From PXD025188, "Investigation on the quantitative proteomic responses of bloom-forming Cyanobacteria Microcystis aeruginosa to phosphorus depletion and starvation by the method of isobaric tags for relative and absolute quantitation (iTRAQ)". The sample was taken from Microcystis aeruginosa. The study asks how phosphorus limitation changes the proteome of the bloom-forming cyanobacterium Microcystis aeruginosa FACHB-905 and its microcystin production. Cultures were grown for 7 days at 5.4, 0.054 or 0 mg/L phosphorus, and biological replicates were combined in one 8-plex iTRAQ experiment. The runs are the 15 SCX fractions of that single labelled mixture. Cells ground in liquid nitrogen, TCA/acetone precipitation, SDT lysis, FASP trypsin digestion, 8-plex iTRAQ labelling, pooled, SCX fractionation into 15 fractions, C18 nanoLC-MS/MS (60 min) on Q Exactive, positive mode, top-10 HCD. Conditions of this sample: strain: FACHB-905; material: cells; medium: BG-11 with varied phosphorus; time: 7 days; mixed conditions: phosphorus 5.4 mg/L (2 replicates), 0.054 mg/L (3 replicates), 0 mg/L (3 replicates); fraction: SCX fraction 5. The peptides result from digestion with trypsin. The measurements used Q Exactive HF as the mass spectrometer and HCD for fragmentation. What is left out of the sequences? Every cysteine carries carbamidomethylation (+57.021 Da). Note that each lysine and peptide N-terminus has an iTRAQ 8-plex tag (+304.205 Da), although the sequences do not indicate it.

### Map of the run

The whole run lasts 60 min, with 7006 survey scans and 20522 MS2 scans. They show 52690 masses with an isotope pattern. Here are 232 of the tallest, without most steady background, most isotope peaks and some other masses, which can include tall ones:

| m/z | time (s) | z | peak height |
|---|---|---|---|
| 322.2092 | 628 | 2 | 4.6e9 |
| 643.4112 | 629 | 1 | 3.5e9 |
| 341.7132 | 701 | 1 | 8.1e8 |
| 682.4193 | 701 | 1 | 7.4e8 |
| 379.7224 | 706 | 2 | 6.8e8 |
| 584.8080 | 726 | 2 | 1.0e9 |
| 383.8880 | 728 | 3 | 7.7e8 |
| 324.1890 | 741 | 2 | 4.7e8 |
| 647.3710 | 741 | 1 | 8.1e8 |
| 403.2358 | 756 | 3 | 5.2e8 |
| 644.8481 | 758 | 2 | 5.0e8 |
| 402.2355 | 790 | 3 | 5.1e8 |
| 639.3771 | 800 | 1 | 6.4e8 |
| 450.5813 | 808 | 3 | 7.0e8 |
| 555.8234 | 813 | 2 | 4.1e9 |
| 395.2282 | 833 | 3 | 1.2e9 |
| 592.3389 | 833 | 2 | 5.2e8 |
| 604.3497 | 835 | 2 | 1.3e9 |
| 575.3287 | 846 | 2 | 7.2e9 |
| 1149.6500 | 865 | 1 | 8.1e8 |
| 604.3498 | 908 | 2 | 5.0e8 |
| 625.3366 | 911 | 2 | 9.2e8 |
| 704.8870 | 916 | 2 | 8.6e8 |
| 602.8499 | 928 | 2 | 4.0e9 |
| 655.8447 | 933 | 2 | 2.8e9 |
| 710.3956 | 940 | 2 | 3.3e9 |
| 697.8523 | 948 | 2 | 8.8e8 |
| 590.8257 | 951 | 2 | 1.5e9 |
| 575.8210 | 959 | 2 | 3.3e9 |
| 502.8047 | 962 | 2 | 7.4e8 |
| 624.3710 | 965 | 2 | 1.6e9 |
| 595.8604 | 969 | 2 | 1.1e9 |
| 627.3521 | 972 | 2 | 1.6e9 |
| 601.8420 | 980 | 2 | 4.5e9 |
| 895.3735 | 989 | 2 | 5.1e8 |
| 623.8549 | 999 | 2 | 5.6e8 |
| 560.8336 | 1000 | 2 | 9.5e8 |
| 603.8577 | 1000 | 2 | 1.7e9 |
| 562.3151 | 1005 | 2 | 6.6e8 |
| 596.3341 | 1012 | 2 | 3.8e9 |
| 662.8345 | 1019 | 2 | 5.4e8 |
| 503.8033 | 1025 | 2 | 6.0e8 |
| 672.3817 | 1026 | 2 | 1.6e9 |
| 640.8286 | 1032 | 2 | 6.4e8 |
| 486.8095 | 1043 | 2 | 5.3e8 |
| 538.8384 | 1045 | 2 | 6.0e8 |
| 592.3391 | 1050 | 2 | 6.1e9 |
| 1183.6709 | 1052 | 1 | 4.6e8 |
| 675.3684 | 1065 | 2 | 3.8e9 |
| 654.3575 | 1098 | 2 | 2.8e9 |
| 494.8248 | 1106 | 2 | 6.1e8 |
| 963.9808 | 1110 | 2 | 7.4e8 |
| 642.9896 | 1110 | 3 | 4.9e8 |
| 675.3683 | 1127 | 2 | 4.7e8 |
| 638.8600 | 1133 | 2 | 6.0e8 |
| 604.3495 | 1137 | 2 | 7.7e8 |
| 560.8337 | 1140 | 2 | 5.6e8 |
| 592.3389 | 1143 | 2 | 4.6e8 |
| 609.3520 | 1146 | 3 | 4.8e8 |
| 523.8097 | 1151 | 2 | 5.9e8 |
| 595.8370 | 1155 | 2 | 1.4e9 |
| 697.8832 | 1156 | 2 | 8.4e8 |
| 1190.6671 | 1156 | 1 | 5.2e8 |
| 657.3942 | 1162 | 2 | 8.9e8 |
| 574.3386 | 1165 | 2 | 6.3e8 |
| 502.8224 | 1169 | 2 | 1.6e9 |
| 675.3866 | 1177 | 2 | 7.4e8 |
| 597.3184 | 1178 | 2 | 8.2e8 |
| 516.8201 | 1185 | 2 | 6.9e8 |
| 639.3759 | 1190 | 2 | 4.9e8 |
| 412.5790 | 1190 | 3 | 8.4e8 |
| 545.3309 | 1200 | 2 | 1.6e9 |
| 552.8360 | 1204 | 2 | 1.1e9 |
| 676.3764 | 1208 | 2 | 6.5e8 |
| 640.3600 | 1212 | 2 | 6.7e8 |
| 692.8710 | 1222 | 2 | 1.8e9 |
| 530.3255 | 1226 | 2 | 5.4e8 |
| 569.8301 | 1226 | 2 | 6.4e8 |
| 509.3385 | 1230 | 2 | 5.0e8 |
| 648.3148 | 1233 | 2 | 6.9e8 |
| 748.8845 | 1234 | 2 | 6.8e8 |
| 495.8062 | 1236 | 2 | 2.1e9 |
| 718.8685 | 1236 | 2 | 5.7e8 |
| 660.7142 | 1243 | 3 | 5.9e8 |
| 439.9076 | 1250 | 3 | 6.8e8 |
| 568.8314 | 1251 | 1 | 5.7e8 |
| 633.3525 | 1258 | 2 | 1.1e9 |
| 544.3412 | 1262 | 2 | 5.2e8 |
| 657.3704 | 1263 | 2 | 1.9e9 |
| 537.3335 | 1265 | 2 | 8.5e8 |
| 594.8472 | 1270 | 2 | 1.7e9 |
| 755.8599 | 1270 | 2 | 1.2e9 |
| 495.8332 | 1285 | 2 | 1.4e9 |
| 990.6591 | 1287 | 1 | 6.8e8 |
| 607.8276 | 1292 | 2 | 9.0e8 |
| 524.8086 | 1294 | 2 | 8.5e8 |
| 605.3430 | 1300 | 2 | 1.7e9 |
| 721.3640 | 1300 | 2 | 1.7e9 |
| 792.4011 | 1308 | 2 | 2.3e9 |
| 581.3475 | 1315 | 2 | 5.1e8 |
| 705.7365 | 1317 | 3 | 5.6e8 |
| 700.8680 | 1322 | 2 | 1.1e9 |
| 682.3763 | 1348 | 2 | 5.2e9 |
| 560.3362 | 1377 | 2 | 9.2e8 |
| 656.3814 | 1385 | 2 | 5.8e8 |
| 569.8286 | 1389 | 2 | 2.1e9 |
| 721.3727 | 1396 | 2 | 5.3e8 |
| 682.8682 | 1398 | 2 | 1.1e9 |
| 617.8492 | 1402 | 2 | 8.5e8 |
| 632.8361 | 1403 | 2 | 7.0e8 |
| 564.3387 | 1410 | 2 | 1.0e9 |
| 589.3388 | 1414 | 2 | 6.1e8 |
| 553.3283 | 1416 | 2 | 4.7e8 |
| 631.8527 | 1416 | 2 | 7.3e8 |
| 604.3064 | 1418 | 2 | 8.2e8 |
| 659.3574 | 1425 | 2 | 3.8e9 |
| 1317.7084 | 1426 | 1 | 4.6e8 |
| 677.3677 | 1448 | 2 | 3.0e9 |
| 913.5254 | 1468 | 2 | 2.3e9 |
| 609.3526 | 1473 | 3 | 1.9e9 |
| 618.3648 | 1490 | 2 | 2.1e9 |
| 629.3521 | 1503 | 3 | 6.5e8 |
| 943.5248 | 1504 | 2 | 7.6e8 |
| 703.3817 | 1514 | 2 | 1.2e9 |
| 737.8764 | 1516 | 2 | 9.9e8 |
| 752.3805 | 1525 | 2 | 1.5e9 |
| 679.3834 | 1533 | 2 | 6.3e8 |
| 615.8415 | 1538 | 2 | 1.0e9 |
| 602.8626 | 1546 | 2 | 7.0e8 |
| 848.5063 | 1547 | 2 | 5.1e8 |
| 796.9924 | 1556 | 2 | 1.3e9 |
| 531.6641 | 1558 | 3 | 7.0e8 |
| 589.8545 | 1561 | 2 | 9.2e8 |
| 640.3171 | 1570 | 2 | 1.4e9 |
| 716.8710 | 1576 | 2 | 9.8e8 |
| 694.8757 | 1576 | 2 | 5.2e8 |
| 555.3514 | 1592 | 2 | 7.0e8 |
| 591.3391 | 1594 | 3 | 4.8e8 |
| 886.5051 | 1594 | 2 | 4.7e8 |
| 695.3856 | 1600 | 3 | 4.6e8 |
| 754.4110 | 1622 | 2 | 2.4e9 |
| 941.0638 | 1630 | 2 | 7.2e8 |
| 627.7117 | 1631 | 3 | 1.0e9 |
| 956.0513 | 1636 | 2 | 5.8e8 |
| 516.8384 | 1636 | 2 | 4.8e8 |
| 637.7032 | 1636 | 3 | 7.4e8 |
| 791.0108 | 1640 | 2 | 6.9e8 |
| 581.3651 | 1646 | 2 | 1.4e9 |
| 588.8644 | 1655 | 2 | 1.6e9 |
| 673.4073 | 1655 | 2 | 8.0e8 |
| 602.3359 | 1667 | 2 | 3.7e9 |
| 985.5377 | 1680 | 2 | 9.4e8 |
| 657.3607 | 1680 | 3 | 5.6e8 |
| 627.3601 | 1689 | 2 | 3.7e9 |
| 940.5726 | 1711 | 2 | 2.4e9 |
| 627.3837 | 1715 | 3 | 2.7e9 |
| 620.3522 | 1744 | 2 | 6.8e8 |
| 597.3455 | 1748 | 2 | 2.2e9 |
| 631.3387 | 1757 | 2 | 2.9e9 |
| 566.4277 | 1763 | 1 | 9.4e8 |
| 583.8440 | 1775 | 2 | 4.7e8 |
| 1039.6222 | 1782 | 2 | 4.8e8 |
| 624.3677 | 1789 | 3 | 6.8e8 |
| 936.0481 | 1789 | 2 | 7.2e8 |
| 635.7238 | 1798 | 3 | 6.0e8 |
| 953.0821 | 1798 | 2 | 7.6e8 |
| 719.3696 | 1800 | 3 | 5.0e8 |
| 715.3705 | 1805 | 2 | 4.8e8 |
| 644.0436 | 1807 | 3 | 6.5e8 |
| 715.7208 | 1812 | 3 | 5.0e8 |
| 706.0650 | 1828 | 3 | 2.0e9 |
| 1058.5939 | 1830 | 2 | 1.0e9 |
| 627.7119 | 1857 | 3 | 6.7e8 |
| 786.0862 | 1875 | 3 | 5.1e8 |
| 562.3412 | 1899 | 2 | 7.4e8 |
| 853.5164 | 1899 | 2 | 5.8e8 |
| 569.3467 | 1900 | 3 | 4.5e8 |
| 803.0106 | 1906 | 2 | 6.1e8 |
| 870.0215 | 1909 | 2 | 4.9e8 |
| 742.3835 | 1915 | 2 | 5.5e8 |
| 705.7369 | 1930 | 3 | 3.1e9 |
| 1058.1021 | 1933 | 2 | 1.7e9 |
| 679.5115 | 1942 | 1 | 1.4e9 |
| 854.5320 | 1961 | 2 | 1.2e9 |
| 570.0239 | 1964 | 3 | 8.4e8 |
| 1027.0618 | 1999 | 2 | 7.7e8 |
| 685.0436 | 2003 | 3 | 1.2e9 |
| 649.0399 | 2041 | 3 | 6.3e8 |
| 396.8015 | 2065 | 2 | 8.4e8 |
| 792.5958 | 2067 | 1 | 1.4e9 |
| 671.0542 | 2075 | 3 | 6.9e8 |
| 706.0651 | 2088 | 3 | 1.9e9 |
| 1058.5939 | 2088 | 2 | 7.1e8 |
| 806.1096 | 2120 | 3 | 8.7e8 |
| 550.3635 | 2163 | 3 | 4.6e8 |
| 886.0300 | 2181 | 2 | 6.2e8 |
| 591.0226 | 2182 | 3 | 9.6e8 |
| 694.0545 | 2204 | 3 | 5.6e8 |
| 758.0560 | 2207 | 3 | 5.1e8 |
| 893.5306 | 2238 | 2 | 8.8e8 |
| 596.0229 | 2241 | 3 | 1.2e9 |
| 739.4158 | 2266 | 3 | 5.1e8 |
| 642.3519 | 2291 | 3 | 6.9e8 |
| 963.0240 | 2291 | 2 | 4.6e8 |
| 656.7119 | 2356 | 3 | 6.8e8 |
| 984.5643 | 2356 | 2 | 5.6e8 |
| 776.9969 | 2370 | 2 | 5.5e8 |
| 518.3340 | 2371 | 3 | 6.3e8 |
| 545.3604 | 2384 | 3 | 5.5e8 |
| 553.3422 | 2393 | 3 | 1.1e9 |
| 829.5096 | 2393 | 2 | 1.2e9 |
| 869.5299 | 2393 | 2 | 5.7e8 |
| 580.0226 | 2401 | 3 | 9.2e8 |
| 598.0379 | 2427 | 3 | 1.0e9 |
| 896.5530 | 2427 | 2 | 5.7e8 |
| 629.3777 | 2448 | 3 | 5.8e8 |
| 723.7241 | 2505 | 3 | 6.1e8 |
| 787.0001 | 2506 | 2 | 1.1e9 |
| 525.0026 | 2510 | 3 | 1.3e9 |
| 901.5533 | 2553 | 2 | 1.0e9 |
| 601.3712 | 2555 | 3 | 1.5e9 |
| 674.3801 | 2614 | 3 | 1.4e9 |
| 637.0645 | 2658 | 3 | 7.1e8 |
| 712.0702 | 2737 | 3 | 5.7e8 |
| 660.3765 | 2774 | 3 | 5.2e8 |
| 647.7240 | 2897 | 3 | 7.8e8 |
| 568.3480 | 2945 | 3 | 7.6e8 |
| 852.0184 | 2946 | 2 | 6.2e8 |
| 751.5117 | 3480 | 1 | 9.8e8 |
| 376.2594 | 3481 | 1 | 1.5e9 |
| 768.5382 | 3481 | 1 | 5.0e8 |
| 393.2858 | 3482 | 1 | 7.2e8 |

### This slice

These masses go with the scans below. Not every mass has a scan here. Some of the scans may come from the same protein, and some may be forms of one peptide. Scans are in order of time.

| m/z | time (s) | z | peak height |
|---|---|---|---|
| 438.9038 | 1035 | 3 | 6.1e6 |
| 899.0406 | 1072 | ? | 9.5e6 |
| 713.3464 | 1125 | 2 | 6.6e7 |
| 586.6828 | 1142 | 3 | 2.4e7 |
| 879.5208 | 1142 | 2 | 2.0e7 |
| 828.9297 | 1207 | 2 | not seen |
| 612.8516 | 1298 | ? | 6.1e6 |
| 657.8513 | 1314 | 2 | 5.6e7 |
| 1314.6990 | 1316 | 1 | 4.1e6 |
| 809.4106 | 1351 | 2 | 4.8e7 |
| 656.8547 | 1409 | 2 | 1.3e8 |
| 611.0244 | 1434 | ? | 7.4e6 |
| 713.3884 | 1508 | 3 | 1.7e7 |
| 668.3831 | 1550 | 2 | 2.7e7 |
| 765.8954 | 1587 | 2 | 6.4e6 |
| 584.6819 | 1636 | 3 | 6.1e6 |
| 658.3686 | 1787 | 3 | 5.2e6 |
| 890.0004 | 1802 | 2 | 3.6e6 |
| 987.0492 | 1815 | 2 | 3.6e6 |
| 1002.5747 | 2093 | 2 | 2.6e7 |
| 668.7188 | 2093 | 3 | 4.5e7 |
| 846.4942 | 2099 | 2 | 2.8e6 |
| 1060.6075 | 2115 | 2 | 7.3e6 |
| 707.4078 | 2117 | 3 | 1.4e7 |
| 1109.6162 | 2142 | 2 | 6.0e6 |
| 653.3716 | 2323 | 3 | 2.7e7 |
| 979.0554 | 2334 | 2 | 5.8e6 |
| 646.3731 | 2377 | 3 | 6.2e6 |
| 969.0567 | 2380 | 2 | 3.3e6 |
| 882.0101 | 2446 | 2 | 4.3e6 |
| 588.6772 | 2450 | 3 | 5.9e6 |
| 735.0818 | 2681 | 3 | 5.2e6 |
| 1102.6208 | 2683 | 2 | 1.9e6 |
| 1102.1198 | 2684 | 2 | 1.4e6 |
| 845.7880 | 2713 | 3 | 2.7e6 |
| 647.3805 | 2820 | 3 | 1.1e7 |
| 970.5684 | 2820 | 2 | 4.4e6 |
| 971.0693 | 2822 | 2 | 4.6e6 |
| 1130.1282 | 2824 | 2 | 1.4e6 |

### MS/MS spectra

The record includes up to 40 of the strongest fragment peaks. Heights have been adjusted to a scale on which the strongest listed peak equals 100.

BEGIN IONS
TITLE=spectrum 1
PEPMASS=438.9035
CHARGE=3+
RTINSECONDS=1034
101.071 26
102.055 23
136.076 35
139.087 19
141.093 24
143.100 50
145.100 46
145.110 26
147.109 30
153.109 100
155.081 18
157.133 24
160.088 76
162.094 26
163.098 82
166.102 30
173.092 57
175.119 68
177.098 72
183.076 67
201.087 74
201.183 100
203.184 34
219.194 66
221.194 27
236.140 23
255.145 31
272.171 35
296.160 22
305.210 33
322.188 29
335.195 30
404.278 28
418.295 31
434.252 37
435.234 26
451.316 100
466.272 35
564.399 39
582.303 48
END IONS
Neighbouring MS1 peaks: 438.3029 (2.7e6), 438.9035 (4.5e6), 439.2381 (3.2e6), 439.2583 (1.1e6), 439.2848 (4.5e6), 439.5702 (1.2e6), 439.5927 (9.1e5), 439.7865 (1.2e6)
Sequence: ETTPFYPR (0.98)
Interpreted peaks: 175.12 (y1), 582.30 (y4), 434.25 (b1), 272.17 (y2), 136.08 (imm(Y)), 305.21 (cleaved tag), 255.15 (y2-NH3), 435.23 (y3), 102.06 (imm(E))

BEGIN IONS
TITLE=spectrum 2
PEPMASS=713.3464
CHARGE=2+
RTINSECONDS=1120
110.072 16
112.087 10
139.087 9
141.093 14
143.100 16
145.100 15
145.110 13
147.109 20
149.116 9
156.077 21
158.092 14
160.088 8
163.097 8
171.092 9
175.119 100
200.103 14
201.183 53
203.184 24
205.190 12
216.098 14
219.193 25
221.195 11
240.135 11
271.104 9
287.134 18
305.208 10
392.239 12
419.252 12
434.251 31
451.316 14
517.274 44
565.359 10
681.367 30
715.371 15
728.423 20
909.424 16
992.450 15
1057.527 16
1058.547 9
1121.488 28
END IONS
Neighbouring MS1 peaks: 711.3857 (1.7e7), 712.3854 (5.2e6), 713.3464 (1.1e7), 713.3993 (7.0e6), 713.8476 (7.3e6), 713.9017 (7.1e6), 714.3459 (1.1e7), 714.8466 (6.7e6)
Sequence: ETMQN(deam)LNDR (0.30)
Interpreted peaks: 175.12 (y1), 517.27 (y4), 434.25 (b1), 909.42 (b5), 992.45 (y8), 158.09 (y1-NH3), 112.09 (imm(R-NH3))

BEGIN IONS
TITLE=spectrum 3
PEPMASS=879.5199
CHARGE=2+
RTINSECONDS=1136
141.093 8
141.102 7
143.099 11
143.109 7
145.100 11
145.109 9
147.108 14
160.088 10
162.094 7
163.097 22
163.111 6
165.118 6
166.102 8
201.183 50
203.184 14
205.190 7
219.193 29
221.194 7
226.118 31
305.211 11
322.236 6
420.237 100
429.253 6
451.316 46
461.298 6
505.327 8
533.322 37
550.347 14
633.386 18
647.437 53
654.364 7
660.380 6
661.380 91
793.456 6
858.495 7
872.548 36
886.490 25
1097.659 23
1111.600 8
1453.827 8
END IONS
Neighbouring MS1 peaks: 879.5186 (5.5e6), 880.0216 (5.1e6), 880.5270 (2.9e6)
Sequence: DLQPQPQPVK (0.99)
Interpreted peaks: 420.24 (b1), 661.38 (b3), 647.44 (y3), 451.32 (y1), 533.32 (b2), 872.55 (y5), 226.12 (internal QP), 886.49 (b5), 1097.66 (y7), 633.39 (a3), 305.21 (cleaved tag), 1111.60 (b7), 505.33 (a2), 858.50 (a5)

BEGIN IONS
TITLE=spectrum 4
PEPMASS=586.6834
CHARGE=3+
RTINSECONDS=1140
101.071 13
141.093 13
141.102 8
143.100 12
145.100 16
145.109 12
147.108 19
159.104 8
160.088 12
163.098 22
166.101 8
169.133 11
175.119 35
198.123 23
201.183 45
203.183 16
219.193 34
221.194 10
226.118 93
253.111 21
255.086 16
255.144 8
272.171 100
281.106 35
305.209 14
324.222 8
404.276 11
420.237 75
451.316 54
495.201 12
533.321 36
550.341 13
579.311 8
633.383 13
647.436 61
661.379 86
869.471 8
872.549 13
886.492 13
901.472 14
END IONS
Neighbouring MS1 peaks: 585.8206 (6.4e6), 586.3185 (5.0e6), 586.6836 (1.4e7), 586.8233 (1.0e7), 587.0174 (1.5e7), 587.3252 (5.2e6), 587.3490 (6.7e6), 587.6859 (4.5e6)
Same neutral mass as scan 3, at another charge and at about the same time. The peaks in common include that scan's b1, b2, b3, b5, y1, y3 and y5.
Sequence: DLQPQPQPVK (0.99)
Interpreted peaks: 661.38 (b3), 420.24 (b1), 647.44 (y3), 451.32 (y1), 533.32 (b2), 305.21 (cleaved tag), 633.38 (a3), 886.49 (b5), 101.07 (imm(Q)), 872.55 (y5), 324.22 (y3^2+), 869.47 (b5-NH3)

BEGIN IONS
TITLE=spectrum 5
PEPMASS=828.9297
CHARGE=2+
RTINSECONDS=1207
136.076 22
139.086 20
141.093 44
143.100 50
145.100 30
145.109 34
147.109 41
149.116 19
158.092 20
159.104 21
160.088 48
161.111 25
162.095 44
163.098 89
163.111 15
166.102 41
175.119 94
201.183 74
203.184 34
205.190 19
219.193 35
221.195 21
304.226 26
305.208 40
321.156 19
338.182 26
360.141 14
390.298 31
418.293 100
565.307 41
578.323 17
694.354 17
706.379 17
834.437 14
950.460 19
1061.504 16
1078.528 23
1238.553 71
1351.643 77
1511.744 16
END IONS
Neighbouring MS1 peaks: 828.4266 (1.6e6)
Sequence: ICQQQENIYR picked at isotope +1 (0.99)
Interpreted peaks: 418.29 (b1), 175.12 (y1), 1238.55 (y9), 565.31 (y4), 390.30 (a1), 338.18 (y2), 1078.53 (y8), 136.08 (imm(Y)), 158.09 (y1-NH3), 321.16 (y2-NH3), 950.46 (y7), 578.32 (b2), 706.38 (b3), 694.35 (y5), 1061.50 (y8-NH3), 834.44 (b4)

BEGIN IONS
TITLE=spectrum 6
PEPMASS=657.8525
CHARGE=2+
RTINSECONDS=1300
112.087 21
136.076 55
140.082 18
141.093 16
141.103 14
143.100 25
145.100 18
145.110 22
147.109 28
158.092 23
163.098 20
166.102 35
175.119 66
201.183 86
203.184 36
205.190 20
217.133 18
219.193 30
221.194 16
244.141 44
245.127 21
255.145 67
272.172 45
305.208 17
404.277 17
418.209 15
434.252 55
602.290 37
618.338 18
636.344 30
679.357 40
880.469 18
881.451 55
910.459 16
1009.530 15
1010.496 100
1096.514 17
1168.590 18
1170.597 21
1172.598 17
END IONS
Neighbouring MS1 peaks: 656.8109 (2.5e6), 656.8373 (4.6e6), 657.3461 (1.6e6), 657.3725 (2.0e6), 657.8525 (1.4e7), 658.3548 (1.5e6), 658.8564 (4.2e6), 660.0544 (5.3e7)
The same neutral mass as scan 1, in a different charge state, but 4 min later. The peaks in common include that scan's b1, y1 and y2.
Sequence: ETTPFYPR (0.99)
Interpreted peaks: 255.15 (y2-NH3), 175.12 (y1), 881.45 (y7), 136.08 (imm(Y)), 434.25 (b1), 272.17 (y2), 679.36 (y5), 636.34 (b3), 158.09 (y1-NH3), 112.09 (imm(R-NH3)), 618.34 (b3-H2O), 880.47 (b5), 418.21 (y3-NH3)

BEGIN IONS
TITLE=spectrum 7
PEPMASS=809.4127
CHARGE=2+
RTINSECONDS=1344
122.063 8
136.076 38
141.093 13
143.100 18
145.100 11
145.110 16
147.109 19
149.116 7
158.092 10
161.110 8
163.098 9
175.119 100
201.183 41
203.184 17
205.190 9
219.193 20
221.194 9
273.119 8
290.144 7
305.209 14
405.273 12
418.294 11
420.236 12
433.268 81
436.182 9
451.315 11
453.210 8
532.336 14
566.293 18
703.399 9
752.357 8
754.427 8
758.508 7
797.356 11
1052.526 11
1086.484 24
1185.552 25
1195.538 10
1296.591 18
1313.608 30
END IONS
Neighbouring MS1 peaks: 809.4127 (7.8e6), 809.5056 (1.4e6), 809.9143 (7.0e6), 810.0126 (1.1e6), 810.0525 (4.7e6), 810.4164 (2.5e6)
Sequence: QVGNYGEIYDR (0.99)
Interpreted peaks: 175.12 (y1), 433.27 (b1), 136.08 (imm(Y)), 1185.55 (y10), 1086.48 (y9), 566.29 (y4), 532.34 (b2), 405.27 (a1), 1052.53 (b7), 158.09 (y1-NH3), 436.18 (y3-NH3), 703.40 (b4), 752.36 (y6), 273.12 (y2-NH3), 453.21 (y3), 290.14 (y2)

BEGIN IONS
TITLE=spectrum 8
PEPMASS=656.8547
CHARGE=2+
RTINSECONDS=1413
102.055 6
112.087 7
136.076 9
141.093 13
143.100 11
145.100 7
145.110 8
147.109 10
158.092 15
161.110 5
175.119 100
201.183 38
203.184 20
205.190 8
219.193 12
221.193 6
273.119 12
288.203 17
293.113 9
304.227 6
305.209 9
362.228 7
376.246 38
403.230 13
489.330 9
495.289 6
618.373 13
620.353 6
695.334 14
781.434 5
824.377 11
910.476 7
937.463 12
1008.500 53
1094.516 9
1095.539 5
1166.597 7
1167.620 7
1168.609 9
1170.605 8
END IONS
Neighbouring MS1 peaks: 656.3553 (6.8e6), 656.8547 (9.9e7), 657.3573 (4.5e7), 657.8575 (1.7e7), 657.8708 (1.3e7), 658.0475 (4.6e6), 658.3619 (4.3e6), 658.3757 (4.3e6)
Sequence: AIEYEIDR (0.99)
Interpreted peaks: 175.12 (y1), 376.25 (b1), 158.09 (y1-NH3), 695.33 (y5), 618.37 (b3), 403.23 (y3), 937.46 (y7), 273.12 (y2-NH3), 824.38 (y6), 136.08 (imm(Y)), 305.21 (cleaved tag), 489.33 (b2), 293.11 (internal EY), 112.09 (imm(R-NH3)), 910.48 (b5), 102.06 (imm(E)), 781.43 (b4)

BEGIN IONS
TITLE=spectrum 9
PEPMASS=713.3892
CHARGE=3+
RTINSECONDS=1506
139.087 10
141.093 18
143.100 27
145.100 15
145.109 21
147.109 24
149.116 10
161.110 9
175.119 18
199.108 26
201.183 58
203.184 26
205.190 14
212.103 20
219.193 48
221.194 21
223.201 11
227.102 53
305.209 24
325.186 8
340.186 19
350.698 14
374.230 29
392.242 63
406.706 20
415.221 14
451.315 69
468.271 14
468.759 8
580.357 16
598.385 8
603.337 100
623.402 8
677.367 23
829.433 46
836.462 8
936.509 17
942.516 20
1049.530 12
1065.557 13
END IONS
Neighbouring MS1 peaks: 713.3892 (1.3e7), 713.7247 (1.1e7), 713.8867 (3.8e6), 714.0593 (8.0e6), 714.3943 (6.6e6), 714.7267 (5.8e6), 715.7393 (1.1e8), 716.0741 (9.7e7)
Sequence: SPNPELLELTCEK (0.99)
Interpreted peaks: 603.34 (b3), 451.32 (y1), 392.24 (b1), 829.43 (b5), 305.21 (cleaved tag), 942.52 (b6), 340.19 (internal PEL), 936.51 (y5-H2O), 580.36 (y2), 1065.56 (y6-H2O), 468.76 (y5-H2O^2+)

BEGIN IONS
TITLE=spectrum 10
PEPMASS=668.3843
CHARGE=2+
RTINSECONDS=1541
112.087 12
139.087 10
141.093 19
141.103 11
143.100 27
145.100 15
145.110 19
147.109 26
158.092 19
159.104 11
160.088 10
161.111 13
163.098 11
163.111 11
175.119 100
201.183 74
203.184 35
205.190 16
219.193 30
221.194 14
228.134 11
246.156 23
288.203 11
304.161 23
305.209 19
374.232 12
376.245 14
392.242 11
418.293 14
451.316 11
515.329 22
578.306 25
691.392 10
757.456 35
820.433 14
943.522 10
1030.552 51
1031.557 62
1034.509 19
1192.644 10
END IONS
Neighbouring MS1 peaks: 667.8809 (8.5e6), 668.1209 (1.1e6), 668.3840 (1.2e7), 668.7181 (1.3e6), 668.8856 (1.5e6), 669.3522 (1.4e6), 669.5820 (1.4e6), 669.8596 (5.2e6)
Sequence: SADLELNIR picked at isotope +1 (0.99)
Interpreted peaks: 175.12 (y1), 757.46 (y6), 578.31 (b3), 515.33 (y4), 158.09 (y1-NH3), 820.43 (b5), 112.09 (imm(R-NH3)), 288.20 (y2), 392.24 (b1), 943.52 (y8), 691.39 (b4)

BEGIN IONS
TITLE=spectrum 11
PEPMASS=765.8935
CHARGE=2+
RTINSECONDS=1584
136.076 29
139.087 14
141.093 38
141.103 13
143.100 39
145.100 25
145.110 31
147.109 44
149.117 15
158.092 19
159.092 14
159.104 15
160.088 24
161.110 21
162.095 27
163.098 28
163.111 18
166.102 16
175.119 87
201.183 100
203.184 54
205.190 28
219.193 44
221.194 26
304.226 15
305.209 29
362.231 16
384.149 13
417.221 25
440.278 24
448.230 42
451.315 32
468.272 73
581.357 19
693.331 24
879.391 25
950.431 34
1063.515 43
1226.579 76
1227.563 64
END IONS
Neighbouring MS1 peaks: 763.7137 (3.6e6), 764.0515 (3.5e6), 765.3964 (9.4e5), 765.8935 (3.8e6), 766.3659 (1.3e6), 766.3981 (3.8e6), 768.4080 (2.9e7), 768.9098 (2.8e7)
Sequence: YLAGEFENQR (0.99)
Interpreted peaks: 175.12 (y1), 468.27 (b1), 1063.52 (y9), 950.43 (y8), 136.08 (imm(Y)), 417.22 (y3), 879.39 (y7), 693.33 (y5), 440.28 (a1), 158.09 (y1-NH3), 581.36 (b2)

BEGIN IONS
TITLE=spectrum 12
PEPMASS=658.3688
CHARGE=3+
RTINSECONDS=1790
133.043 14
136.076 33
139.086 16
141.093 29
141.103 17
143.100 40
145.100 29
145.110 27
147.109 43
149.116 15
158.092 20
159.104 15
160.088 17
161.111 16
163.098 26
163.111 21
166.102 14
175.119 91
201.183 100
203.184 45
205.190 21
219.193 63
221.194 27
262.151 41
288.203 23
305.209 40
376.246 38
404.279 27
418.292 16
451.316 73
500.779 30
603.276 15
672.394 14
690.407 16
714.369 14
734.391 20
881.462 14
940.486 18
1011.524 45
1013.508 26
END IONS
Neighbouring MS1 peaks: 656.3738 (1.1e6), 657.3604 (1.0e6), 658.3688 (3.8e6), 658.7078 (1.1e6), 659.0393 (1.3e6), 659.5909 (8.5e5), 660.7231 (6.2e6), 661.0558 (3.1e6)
Sequence: VGQTVCIIEAM(ox)K (0.90)
Interpreted peaks: 451.32 (y1), 404.28 (b1), 690.41 (b4), 133.04 (imm(C(cam))), 672.39 (b4-H2O)

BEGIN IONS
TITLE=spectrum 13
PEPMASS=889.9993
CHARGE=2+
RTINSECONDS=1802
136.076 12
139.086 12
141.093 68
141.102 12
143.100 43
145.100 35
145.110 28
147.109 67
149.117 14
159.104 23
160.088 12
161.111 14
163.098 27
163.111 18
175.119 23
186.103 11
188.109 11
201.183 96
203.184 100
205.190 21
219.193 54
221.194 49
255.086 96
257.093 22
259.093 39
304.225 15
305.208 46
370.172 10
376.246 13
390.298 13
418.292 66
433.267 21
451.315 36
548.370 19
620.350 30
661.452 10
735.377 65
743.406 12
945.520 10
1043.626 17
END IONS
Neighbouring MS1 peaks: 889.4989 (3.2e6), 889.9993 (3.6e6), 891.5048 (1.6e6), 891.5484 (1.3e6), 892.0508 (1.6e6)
Sequence: QYFYPDLPK (0.90)
Interpreted peaks: 451.32 (y1), 433.27 (b1), 548.37 (y2), 136.08 (imm(Y)), 743.41 (b3), 661.45 (y3)

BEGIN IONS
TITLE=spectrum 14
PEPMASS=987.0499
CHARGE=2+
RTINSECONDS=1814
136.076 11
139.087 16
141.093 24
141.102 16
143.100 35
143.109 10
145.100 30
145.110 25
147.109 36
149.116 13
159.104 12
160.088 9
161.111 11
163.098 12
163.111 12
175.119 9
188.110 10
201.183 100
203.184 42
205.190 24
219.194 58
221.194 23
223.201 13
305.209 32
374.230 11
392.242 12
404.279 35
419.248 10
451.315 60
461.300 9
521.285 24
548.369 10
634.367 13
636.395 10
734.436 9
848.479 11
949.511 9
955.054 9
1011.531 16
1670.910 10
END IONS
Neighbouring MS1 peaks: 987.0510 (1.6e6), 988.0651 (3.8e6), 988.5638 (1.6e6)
Sequence: VGQTVCIIEAM(ox)K (0.90)
Interpreted peaks: 451.32 (y1), 404.28 (b1), 461.30 (b2), 949.51 (b6), 734.44 (y4-CH4SO), 955.05 (parent-CH4SO^2+)

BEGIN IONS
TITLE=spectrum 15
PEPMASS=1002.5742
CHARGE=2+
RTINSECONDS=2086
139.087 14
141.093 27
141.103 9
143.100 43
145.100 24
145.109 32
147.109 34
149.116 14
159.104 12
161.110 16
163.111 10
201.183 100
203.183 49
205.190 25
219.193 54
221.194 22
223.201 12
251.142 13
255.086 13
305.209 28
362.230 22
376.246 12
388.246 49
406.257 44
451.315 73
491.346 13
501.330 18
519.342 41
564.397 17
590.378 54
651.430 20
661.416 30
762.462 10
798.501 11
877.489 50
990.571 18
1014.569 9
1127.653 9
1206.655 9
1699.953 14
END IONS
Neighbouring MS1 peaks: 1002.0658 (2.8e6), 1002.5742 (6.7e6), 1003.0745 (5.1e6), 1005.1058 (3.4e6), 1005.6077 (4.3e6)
Sequence: TLAATDISEFSLK (0.99)
Interpreted peaks: 451.32 (y1), 590.38 (b3), 877.49 (b6), 406.26 (b1), 519.34 (b2), 661.42 (b4), 305.21 (cleaved tag), 651.43 (y3), 501.33 (b2-H2O), 990.57 (b7), 564.40 (y2), 491.35 (a2), 798.50 (y4), 762.46 (b5), 1014.57 (y6), 1206.66 (b9), 1127.65 (y7)

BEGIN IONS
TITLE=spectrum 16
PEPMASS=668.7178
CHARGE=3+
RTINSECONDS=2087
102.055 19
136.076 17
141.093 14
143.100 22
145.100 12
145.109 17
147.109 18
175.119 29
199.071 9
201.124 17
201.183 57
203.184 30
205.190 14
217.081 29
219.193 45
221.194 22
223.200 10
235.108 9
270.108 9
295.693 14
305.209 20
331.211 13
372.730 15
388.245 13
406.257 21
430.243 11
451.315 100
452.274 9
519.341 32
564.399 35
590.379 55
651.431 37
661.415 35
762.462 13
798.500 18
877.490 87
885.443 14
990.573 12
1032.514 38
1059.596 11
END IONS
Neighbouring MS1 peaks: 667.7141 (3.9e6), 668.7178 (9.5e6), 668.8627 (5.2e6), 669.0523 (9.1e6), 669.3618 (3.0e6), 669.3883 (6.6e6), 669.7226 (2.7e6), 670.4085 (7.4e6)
The same neutral mass as scan 15, at another charge and at about the same time. The peaks in common include that scan's b4, b5, b6, b7, y1, y2, y3 and y4.
Sequence: TLAATDISEFSLK (0.99)
Interpreted peaks: 451.32 (y1), 877.49 (b6), 590.38 (b3), 651.43 (y3), 564.40 (y2), 661.42 (b4), 519.34 (b2), 217.08 (internal TD), 406.26 (b1), 305.21 (cleaved tag), 102.06 (imm(E)), 798.50 (y4), 201.12 (internal IS), 762.46 (b5), 990.57 (b7), 1059.60 (b8-H2O), 199.07 (internal TD-H2O), 235.11 (internal FS)

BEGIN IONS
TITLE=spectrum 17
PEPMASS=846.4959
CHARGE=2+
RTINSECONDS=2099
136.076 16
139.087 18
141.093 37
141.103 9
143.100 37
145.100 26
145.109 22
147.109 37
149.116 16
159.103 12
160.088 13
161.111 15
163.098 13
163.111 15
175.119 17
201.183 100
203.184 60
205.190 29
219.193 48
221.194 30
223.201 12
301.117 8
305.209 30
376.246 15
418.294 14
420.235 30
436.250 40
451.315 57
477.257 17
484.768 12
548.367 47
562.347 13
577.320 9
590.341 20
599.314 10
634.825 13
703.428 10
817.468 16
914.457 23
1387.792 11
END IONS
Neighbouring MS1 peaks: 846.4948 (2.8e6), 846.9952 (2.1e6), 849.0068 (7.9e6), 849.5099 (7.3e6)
Sequence: MYSIDITLK (0.90)
Interpreted peaks: 451.32 (y1), 436.25 (b1), 914.46 (b5), 136.08 (imm(Y)), 599.31 (b2)

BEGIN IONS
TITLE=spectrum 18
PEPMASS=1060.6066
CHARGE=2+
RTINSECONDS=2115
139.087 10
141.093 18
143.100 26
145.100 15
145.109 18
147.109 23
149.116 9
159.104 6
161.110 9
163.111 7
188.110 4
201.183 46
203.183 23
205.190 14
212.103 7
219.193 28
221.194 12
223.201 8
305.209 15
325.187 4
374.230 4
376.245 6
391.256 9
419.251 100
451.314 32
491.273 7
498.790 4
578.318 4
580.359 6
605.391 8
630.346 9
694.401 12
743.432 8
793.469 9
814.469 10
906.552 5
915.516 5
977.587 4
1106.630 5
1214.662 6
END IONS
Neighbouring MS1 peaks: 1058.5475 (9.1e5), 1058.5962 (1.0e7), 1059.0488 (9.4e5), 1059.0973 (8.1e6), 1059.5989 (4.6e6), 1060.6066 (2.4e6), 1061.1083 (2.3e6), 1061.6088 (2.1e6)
Sequence: NPNLATVEAIVNEK (0.99)
Interpreted peaks: 419.25 (b1), 451.31 (y1), 305.21 (cleaved tag), 694.40 (y3), 814.47 (b5), 391.26 (a1), 630.35 (b3), 793.47 (y4), 743.43 (b4), 1214.66 (b9), 580.36 (y2), 1106.63 (y7), 915.52 (b6), 906.55 (y5), 977.59 (y6), 325.19 (internal PNL)

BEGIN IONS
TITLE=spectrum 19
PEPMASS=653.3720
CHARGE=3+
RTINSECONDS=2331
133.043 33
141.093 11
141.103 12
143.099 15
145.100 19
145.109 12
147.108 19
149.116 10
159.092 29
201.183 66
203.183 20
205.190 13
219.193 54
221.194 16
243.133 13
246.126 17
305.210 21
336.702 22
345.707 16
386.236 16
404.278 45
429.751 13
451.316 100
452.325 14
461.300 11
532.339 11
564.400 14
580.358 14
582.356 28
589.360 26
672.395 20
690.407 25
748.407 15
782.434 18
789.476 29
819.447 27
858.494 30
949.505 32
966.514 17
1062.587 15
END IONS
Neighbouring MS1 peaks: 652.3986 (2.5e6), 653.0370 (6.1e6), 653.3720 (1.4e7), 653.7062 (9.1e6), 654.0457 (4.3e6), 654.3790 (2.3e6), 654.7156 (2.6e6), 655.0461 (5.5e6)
Sequence: VGQTVCIIEAMK picked at isotope +1 (0.99)
Interpreted peaks: 451.32 (y1), 404.28 (b1), 133.04 (imm(C(cam))), 949.51 (b6), 789.48 (b5), 582.36 (y2), 589.36 (b3), 690.41 (b4), 305.21 (cleaved tag), 672.40 (b4-H2O), 782.43 (y4), 1062.59 (b7), 461.30 (b2)

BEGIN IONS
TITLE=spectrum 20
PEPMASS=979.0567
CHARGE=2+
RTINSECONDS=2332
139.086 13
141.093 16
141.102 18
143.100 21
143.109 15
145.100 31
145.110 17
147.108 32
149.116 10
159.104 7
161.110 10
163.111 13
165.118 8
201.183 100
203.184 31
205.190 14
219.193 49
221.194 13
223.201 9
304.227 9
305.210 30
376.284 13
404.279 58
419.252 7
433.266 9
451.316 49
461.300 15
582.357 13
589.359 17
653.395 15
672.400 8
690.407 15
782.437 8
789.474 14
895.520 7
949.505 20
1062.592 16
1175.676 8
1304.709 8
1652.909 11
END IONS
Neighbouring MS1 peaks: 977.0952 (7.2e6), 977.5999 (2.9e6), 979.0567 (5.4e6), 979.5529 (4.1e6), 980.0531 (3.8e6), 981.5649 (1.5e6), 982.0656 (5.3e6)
Compared with scan 12, this peptide measures about 15.99 Da lighter. Shared peaks include scan 12's b1, b4 and y1.
Sequence: VGQTVCIIEAMK (0.99)
Interpreted peaks: 404.28 (b1), 451.32 (y1), 305.21 (cleaved tag), 949.51 (b6), 589.36 (b3), 1062.59 (b7), 690.41 (b4), 461.30 (b2), 653.40 (y3), 789.47 (b5), 582.36 (y2), 376.28 (a1), 782.44 (y4), 1304.71 (b9), 672.40 (b4-H2O), 1175.68 (b8), 895.52 (y5)

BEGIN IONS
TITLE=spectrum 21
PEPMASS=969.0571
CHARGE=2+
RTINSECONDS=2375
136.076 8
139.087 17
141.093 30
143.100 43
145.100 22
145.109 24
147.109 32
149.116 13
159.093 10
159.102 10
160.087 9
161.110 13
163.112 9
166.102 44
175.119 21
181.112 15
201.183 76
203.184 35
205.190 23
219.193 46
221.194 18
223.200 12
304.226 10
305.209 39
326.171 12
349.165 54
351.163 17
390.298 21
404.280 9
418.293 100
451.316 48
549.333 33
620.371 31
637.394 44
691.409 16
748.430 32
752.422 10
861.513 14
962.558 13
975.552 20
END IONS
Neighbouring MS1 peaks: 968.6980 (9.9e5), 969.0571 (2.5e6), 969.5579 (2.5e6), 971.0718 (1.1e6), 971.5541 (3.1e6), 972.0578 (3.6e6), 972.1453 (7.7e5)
Sequence: IMAAGINPIDWK (0.99)
Interpreted peaks: 418.29 (b1), 451.32 (y1), 637.39 (y2), 305.21 (cleaved tag), 549.33 (b2), 748.43 (b5), 620.37 (b3), 390.30 (a1), 975.55 (b7), 691.41 (b4), 861.51 (b6), 962.56 (y5), 326.17 (internal PID), 752.42 (y3), 159.09 (imm(W))

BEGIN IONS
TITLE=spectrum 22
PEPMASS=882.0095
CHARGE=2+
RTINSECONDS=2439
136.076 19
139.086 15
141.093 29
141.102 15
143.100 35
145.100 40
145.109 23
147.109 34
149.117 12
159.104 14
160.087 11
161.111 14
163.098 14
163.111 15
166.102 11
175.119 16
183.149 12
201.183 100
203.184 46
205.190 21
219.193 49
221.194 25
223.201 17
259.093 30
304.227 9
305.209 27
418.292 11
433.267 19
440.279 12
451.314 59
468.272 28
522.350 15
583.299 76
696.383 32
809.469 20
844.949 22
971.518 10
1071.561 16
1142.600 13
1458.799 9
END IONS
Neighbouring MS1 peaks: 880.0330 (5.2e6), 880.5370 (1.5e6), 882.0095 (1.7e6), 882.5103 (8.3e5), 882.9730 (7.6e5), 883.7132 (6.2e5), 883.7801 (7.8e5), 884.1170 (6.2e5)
Sequence: YDIIFDAVAK (0.99)
Interpreted peaks: 583.30 (b2), 451.31 (y1), 696.38 (b3), 468.27 (b1), 305.21 (cleaved tag), 809.47 (b4), 136.08 (imm(Y)), 1071.56 (b6), 522.35 (y2), 1142.60 (b7), 440.28 (a1)

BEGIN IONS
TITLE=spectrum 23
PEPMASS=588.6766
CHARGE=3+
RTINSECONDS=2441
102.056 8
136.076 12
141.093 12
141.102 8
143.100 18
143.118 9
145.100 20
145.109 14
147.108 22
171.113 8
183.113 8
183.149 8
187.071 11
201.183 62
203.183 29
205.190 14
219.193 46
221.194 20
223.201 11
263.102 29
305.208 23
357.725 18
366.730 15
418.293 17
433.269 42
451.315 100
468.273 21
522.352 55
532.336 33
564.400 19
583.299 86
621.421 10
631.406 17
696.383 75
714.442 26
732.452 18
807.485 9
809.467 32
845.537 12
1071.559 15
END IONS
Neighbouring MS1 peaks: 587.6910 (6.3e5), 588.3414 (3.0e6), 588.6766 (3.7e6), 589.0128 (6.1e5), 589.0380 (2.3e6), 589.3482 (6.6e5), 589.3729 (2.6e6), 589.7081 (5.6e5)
Sequence: YDIIFDAVAK picked at isotope +1 (0.99)
Interpreted peaks: 451.32 (y1), 583.30 (b2), 696.38 (b3), 522.35 (y2), 809.47 (b4), 263.10 (internal FD), 305.21 (cleaved tag), 468.27 (b1), 1071.56 (b6), 136.08 (imm(Y)), 187.07 (internal DA), 621.42 (y3), 807.49 (y5), 143.12 (internal AV-CO), 171.11 (internal AV)

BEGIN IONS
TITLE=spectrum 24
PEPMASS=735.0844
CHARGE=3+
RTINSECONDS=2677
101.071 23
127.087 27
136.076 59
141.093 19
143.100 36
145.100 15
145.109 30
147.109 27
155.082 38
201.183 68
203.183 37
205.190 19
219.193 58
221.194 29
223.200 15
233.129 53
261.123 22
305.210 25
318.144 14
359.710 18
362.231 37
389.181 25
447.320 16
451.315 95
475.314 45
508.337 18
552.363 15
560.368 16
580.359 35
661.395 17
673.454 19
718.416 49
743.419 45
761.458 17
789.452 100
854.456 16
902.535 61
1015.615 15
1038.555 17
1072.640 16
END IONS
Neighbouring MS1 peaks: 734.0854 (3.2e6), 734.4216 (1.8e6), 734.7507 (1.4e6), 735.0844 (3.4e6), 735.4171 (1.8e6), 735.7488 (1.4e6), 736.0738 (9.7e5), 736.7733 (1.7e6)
Sequence: GIWGALLGPYQYEK (0.99)
Interpreted peaks: 789.45 (b5), 451.32 (y1), 902.54 (b6), 136.08 (imm(Y)), 233.13 (internal PY-CO), 718.42 (b4), 475.31 (b2), 743.42 (y3), 155.08 (internal GP), 362.23 (b1), 580.36 (y2), 127.09 (internal GP-CO), 305.21 (cleaved tag), 389.18 (internal PYQ), 101.07 (imm(Q)), 261.12 (internal PY), 661.40 (b3), 761.46 (a5), 1072.64 (b8), 447.32 (a2), 854.46 (y4-NH3), 1015.62 (b7), 318.14 (internal GPY)

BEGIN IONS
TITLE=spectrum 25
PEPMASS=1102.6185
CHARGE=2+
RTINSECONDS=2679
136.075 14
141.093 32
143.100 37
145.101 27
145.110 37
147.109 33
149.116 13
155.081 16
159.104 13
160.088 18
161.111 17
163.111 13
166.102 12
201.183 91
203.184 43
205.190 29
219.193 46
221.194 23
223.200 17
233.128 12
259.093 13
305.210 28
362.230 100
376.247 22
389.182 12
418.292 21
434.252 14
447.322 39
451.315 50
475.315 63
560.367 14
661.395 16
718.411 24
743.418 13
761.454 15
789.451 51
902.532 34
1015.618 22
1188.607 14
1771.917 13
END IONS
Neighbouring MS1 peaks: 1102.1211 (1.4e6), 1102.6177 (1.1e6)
Sequence: GIWGALLGPYQYEK picked at isotope +1 (0.99)
Interpreted peaks: 362.23 (b1), 475.32 (b2), 789.45 (b5), 451.32 (y1), 447.32 (a2), 902.53 (b6), 305.21 (cleaved tag), 718.41 (b4), 1015.62 (b7), 661.40 (b3), 761.45 (a5), 136.08 (imm(Y)), 1188.61 (y7), 743.42 (y3), 389.18 (internal PYQ)

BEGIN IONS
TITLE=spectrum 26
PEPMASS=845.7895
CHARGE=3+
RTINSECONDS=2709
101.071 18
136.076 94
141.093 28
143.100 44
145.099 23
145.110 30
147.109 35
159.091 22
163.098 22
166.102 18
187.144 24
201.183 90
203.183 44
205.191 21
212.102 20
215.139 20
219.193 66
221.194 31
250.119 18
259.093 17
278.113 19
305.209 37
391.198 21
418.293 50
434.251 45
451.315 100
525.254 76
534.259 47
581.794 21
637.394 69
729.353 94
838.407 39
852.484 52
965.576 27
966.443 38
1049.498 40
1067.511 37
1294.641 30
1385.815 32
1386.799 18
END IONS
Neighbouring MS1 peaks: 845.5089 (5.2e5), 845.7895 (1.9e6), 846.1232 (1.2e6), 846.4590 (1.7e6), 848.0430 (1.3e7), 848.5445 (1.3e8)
Sequence: ETSSEQTLNYLISQWK (0.99)
Interpreted peaks: 451.32 (y1), 136.08 (imm(Y)), 637.39 (y2), 852.48 (y4), 434.25 (b1), 1049.50 (b7-H2O), 838.41 (b5), 305.21 (cleaved tag), 1067.51 (b7), 1294.64 (b9), 965.58 (y5), 159.09 (imm(W)), 391.20 (internal LNY), 101.07 (imm(Q))

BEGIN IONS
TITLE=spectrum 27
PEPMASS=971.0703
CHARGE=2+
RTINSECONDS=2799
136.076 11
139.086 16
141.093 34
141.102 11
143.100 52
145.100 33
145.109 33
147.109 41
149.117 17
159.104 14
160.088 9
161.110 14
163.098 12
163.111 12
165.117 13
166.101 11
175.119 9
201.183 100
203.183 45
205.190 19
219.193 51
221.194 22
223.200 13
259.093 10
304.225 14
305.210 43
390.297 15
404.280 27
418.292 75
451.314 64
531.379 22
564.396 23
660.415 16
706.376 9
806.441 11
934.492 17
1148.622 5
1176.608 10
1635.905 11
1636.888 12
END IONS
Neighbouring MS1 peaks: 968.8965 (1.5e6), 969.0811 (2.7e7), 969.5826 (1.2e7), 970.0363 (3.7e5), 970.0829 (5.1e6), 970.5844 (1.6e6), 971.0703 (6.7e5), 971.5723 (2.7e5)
Sequence: ILENCLESLLK picked at isotope +1 (0.99)
Interpreted peaks: 418.29 (b1), 451.31 (y1), 305.21 (cleaved tag), 564.40 (y2), 531.38 (b2), 934.49 (b5), 660.42 (b3), 390.30 (a1), 1176.61 (b7), 1148.62 (a7)

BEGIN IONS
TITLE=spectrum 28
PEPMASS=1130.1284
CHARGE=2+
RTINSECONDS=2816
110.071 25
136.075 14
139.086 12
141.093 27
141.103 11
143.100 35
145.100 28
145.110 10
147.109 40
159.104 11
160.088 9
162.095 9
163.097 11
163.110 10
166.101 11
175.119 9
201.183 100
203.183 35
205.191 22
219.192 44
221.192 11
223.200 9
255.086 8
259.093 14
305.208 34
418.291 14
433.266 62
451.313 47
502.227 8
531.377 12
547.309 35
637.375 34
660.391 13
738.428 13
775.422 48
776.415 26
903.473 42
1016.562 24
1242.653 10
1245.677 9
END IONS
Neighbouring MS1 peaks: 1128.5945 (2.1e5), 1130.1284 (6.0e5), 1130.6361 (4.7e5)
Sequence: no peptide assigned

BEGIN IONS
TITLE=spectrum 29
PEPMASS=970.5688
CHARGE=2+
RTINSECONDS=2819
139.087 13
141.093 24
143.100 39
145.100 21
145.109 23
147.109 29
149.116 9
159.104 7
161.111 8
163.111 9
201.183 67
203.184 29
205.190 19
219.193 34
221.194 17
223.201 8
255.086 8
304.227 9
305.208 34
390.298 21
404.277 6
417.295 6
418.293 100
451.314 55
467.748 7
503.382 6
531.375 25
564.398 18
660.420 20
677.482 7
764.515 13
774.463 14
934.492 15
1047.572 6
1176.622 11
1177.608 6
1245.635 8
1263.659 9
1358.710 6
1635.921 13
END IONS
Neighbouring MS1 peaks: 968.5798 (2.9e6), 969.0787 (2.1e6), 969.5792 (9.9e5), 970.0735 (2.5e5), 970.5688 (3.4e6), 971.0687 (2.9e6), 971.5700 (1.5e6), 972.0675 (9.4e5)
Sequence: ILENCLESLLK (0.99)
Interpreted peaks: 418.29 (b1), 451.31 (y1), 305.21 (cleaved tag), 531.38 (b2), 390.30 (a1), 660.42 (b3), 564.40 (y2), 934.49 (b5), 774.46 (b4), 764.52 (y4), 1176.62 (b7), 1263.66 (b8), 1245.64 (b8-H2O), 677.48 (y3), 1047.57 (b6), 1358.71 (b9-H2O), 503.38 (a2)

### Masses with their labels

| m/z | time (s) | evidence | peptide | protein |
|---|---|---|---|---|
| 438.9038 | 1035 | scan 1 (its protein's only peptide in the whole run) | ETTPFYPR | gmd (rests on one peptide) |
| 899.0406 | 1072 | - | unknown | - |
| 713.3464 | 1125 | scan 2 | ETMQN(deam)LNDR (only a guess) | - |
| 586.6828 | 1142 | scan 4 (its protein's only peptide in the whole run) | DLQPQPQPVK | DUF3155 domain-containing protein (B0JU74) (rests on one peptide) |
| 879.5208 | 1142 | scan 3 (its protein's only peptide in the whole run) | DLQPQPQPVK | DUF3155 domain-containing protein (B0JU74) (rests on one peptide) |
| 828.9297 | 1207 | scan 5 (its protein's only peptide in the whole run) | ICQQQENIYR picked at isotope +1 | recN (rests on one peptide) |
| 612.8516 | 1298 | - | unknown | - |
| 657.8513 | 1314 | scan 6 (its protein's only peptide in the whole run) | ETTPFYPR | gmd (rests on one peptide) |
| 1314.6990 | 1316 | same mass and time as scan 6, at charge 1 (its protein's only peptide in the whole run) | ETTPFYPR | gmd (rests on one peptide) |
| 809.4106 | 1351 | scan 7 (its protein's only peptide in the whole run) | QVGNYGEIYDR | Amino acid transport system substrate-binding protein (B0JHW8) (rests on one peptide) |
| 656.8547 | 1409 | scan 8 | AIEYEIDR | gatB |
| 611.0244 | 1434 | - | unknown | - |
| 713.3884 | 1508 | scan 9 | SPNPELLELTCEK | MAE_19160 |
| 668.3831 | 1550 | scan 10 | SADLELNIR picked at isotope +1 | accB |
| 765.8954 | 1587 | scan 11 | YLAGEFENQR | cpcT2 |
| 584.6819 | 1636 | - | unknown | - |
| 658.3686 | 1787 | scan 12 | VGQTVCIIEAM(ox)K | accB |
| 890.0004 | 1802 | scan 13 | QYFYPDLPK | gatB |
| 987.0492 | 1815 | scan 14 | VGQTVCIIEAM(ox)K | accB |
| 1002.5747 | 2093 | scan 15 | TLAATDISEFSLK | accB |
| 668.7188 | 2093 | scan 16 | TLAATDISEFSLK | accB |
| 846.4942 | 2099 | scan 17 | MYSIDITLK | MAE_19160 |
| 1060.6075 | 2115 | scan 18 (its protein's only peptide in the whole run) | NPNLATVEAIVNEK | Heat shock protein DnaJ-like (B0JTG8) (rests on one peptide) |
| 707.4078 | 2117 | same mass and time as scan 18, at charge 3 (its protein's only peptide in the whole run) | NPNLATVEAIVNEK | Heat shock protein DnaJ-like (B0JTG8) (rests on one peptide) |
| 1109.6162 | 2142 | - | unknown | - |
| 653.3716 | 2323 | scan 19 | VGQTVCIIEAMK picked at isotope +1 | accB |
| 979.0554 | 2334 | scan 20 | VGQTVCIIEAMK | accB |
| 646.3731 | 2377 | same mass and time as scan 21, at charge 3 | IMAAGINPIDWK | Zinc-binding alcohol dehydrogenase (B0JIX6) |
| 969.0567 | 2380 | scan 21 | IMAAGINPIDWK | Zinc-binding alcohol dehydrogenase (B0JIX6) |
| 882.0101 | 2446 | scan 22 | YDIIFDAVAK | Zinc-binding alcohol dehydrogenase (B0JIX6) |
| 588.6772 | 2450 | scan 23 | YDIIFDAVAK picked at isotope +1 | Zinc-binding alcohol dehydrogenase (B0JIX6) |
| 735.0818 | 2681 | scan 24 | GIWGALLGPYQYEK | cpcT2 |
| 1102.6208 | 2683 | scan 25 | GIWGALLGPYQYEK picked at isotope +1 | cpcT2 |
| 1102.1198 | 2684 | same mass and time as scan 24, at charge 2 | GIWGALLGPYQYEK | cpcT2 |
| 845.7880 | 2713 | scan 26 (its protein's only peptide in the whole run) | ETSSEQTLNYLISQWK | Bacilysin biosynthesis protein BacA homolog (B0JHR6) (rests on one peptide) |
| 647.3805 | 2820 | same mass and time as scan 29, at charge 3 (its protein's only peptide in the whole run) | ILENCLESLLK | Glycosyl transferase family 2 (B0JYA3) (rests on one peptide) |
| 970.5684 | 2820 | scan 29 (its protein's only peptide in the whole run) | ILENCLESLLK | Glycosyl transferase family 2 (B0JYA3) (rests on one peptide) |
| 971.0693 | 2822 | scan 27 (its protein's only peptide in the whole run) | ILENCLESLLK picked at isotope +1 | Glycosyl transferase family 2 (B0JYA3) (rests on one peptide) |
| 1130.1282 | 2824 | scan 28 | unknown | - |

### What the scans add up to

- Scans 8 and 13: 2 peptides of Aspartyl/glutamyl-tRNA(Asn/Gln) amidotransferase subunit B (gatB, B0JN51). These scans cover residues 83-91 and 239-246 of its 490 residues.
- Scans 9 and 17: 2 peptides of UPF0367 protein MAE_19160 (MAE_19160, B0JWQ8). These scans cover residues 1-9 and 38-50 of its 89 residues.
- Scans 10, 12, 14, 15, 16, 19 and 20: 3 peptides of Biotin carboxyl carrier protein of acetyl-CoA carboxylase (accB, B0JHV2). These scans cover residues 14-35 and 117-128 of its 164 residues.
- Scans 11, 24 and 25: 2 peptides of Chromophore lyase CpcT/CpeT 2 (cpcT2, B0JRV5). These scans cover residues 11-20 and 177-190 of its 200 residues.
- Scans 21, 22 and 23: 2 peptides of Zinc-binding alcohol dehydrogenase (MAE_58620, B0JIX6). These scans cover residues 34-45 and 207-216 of its 314 residues.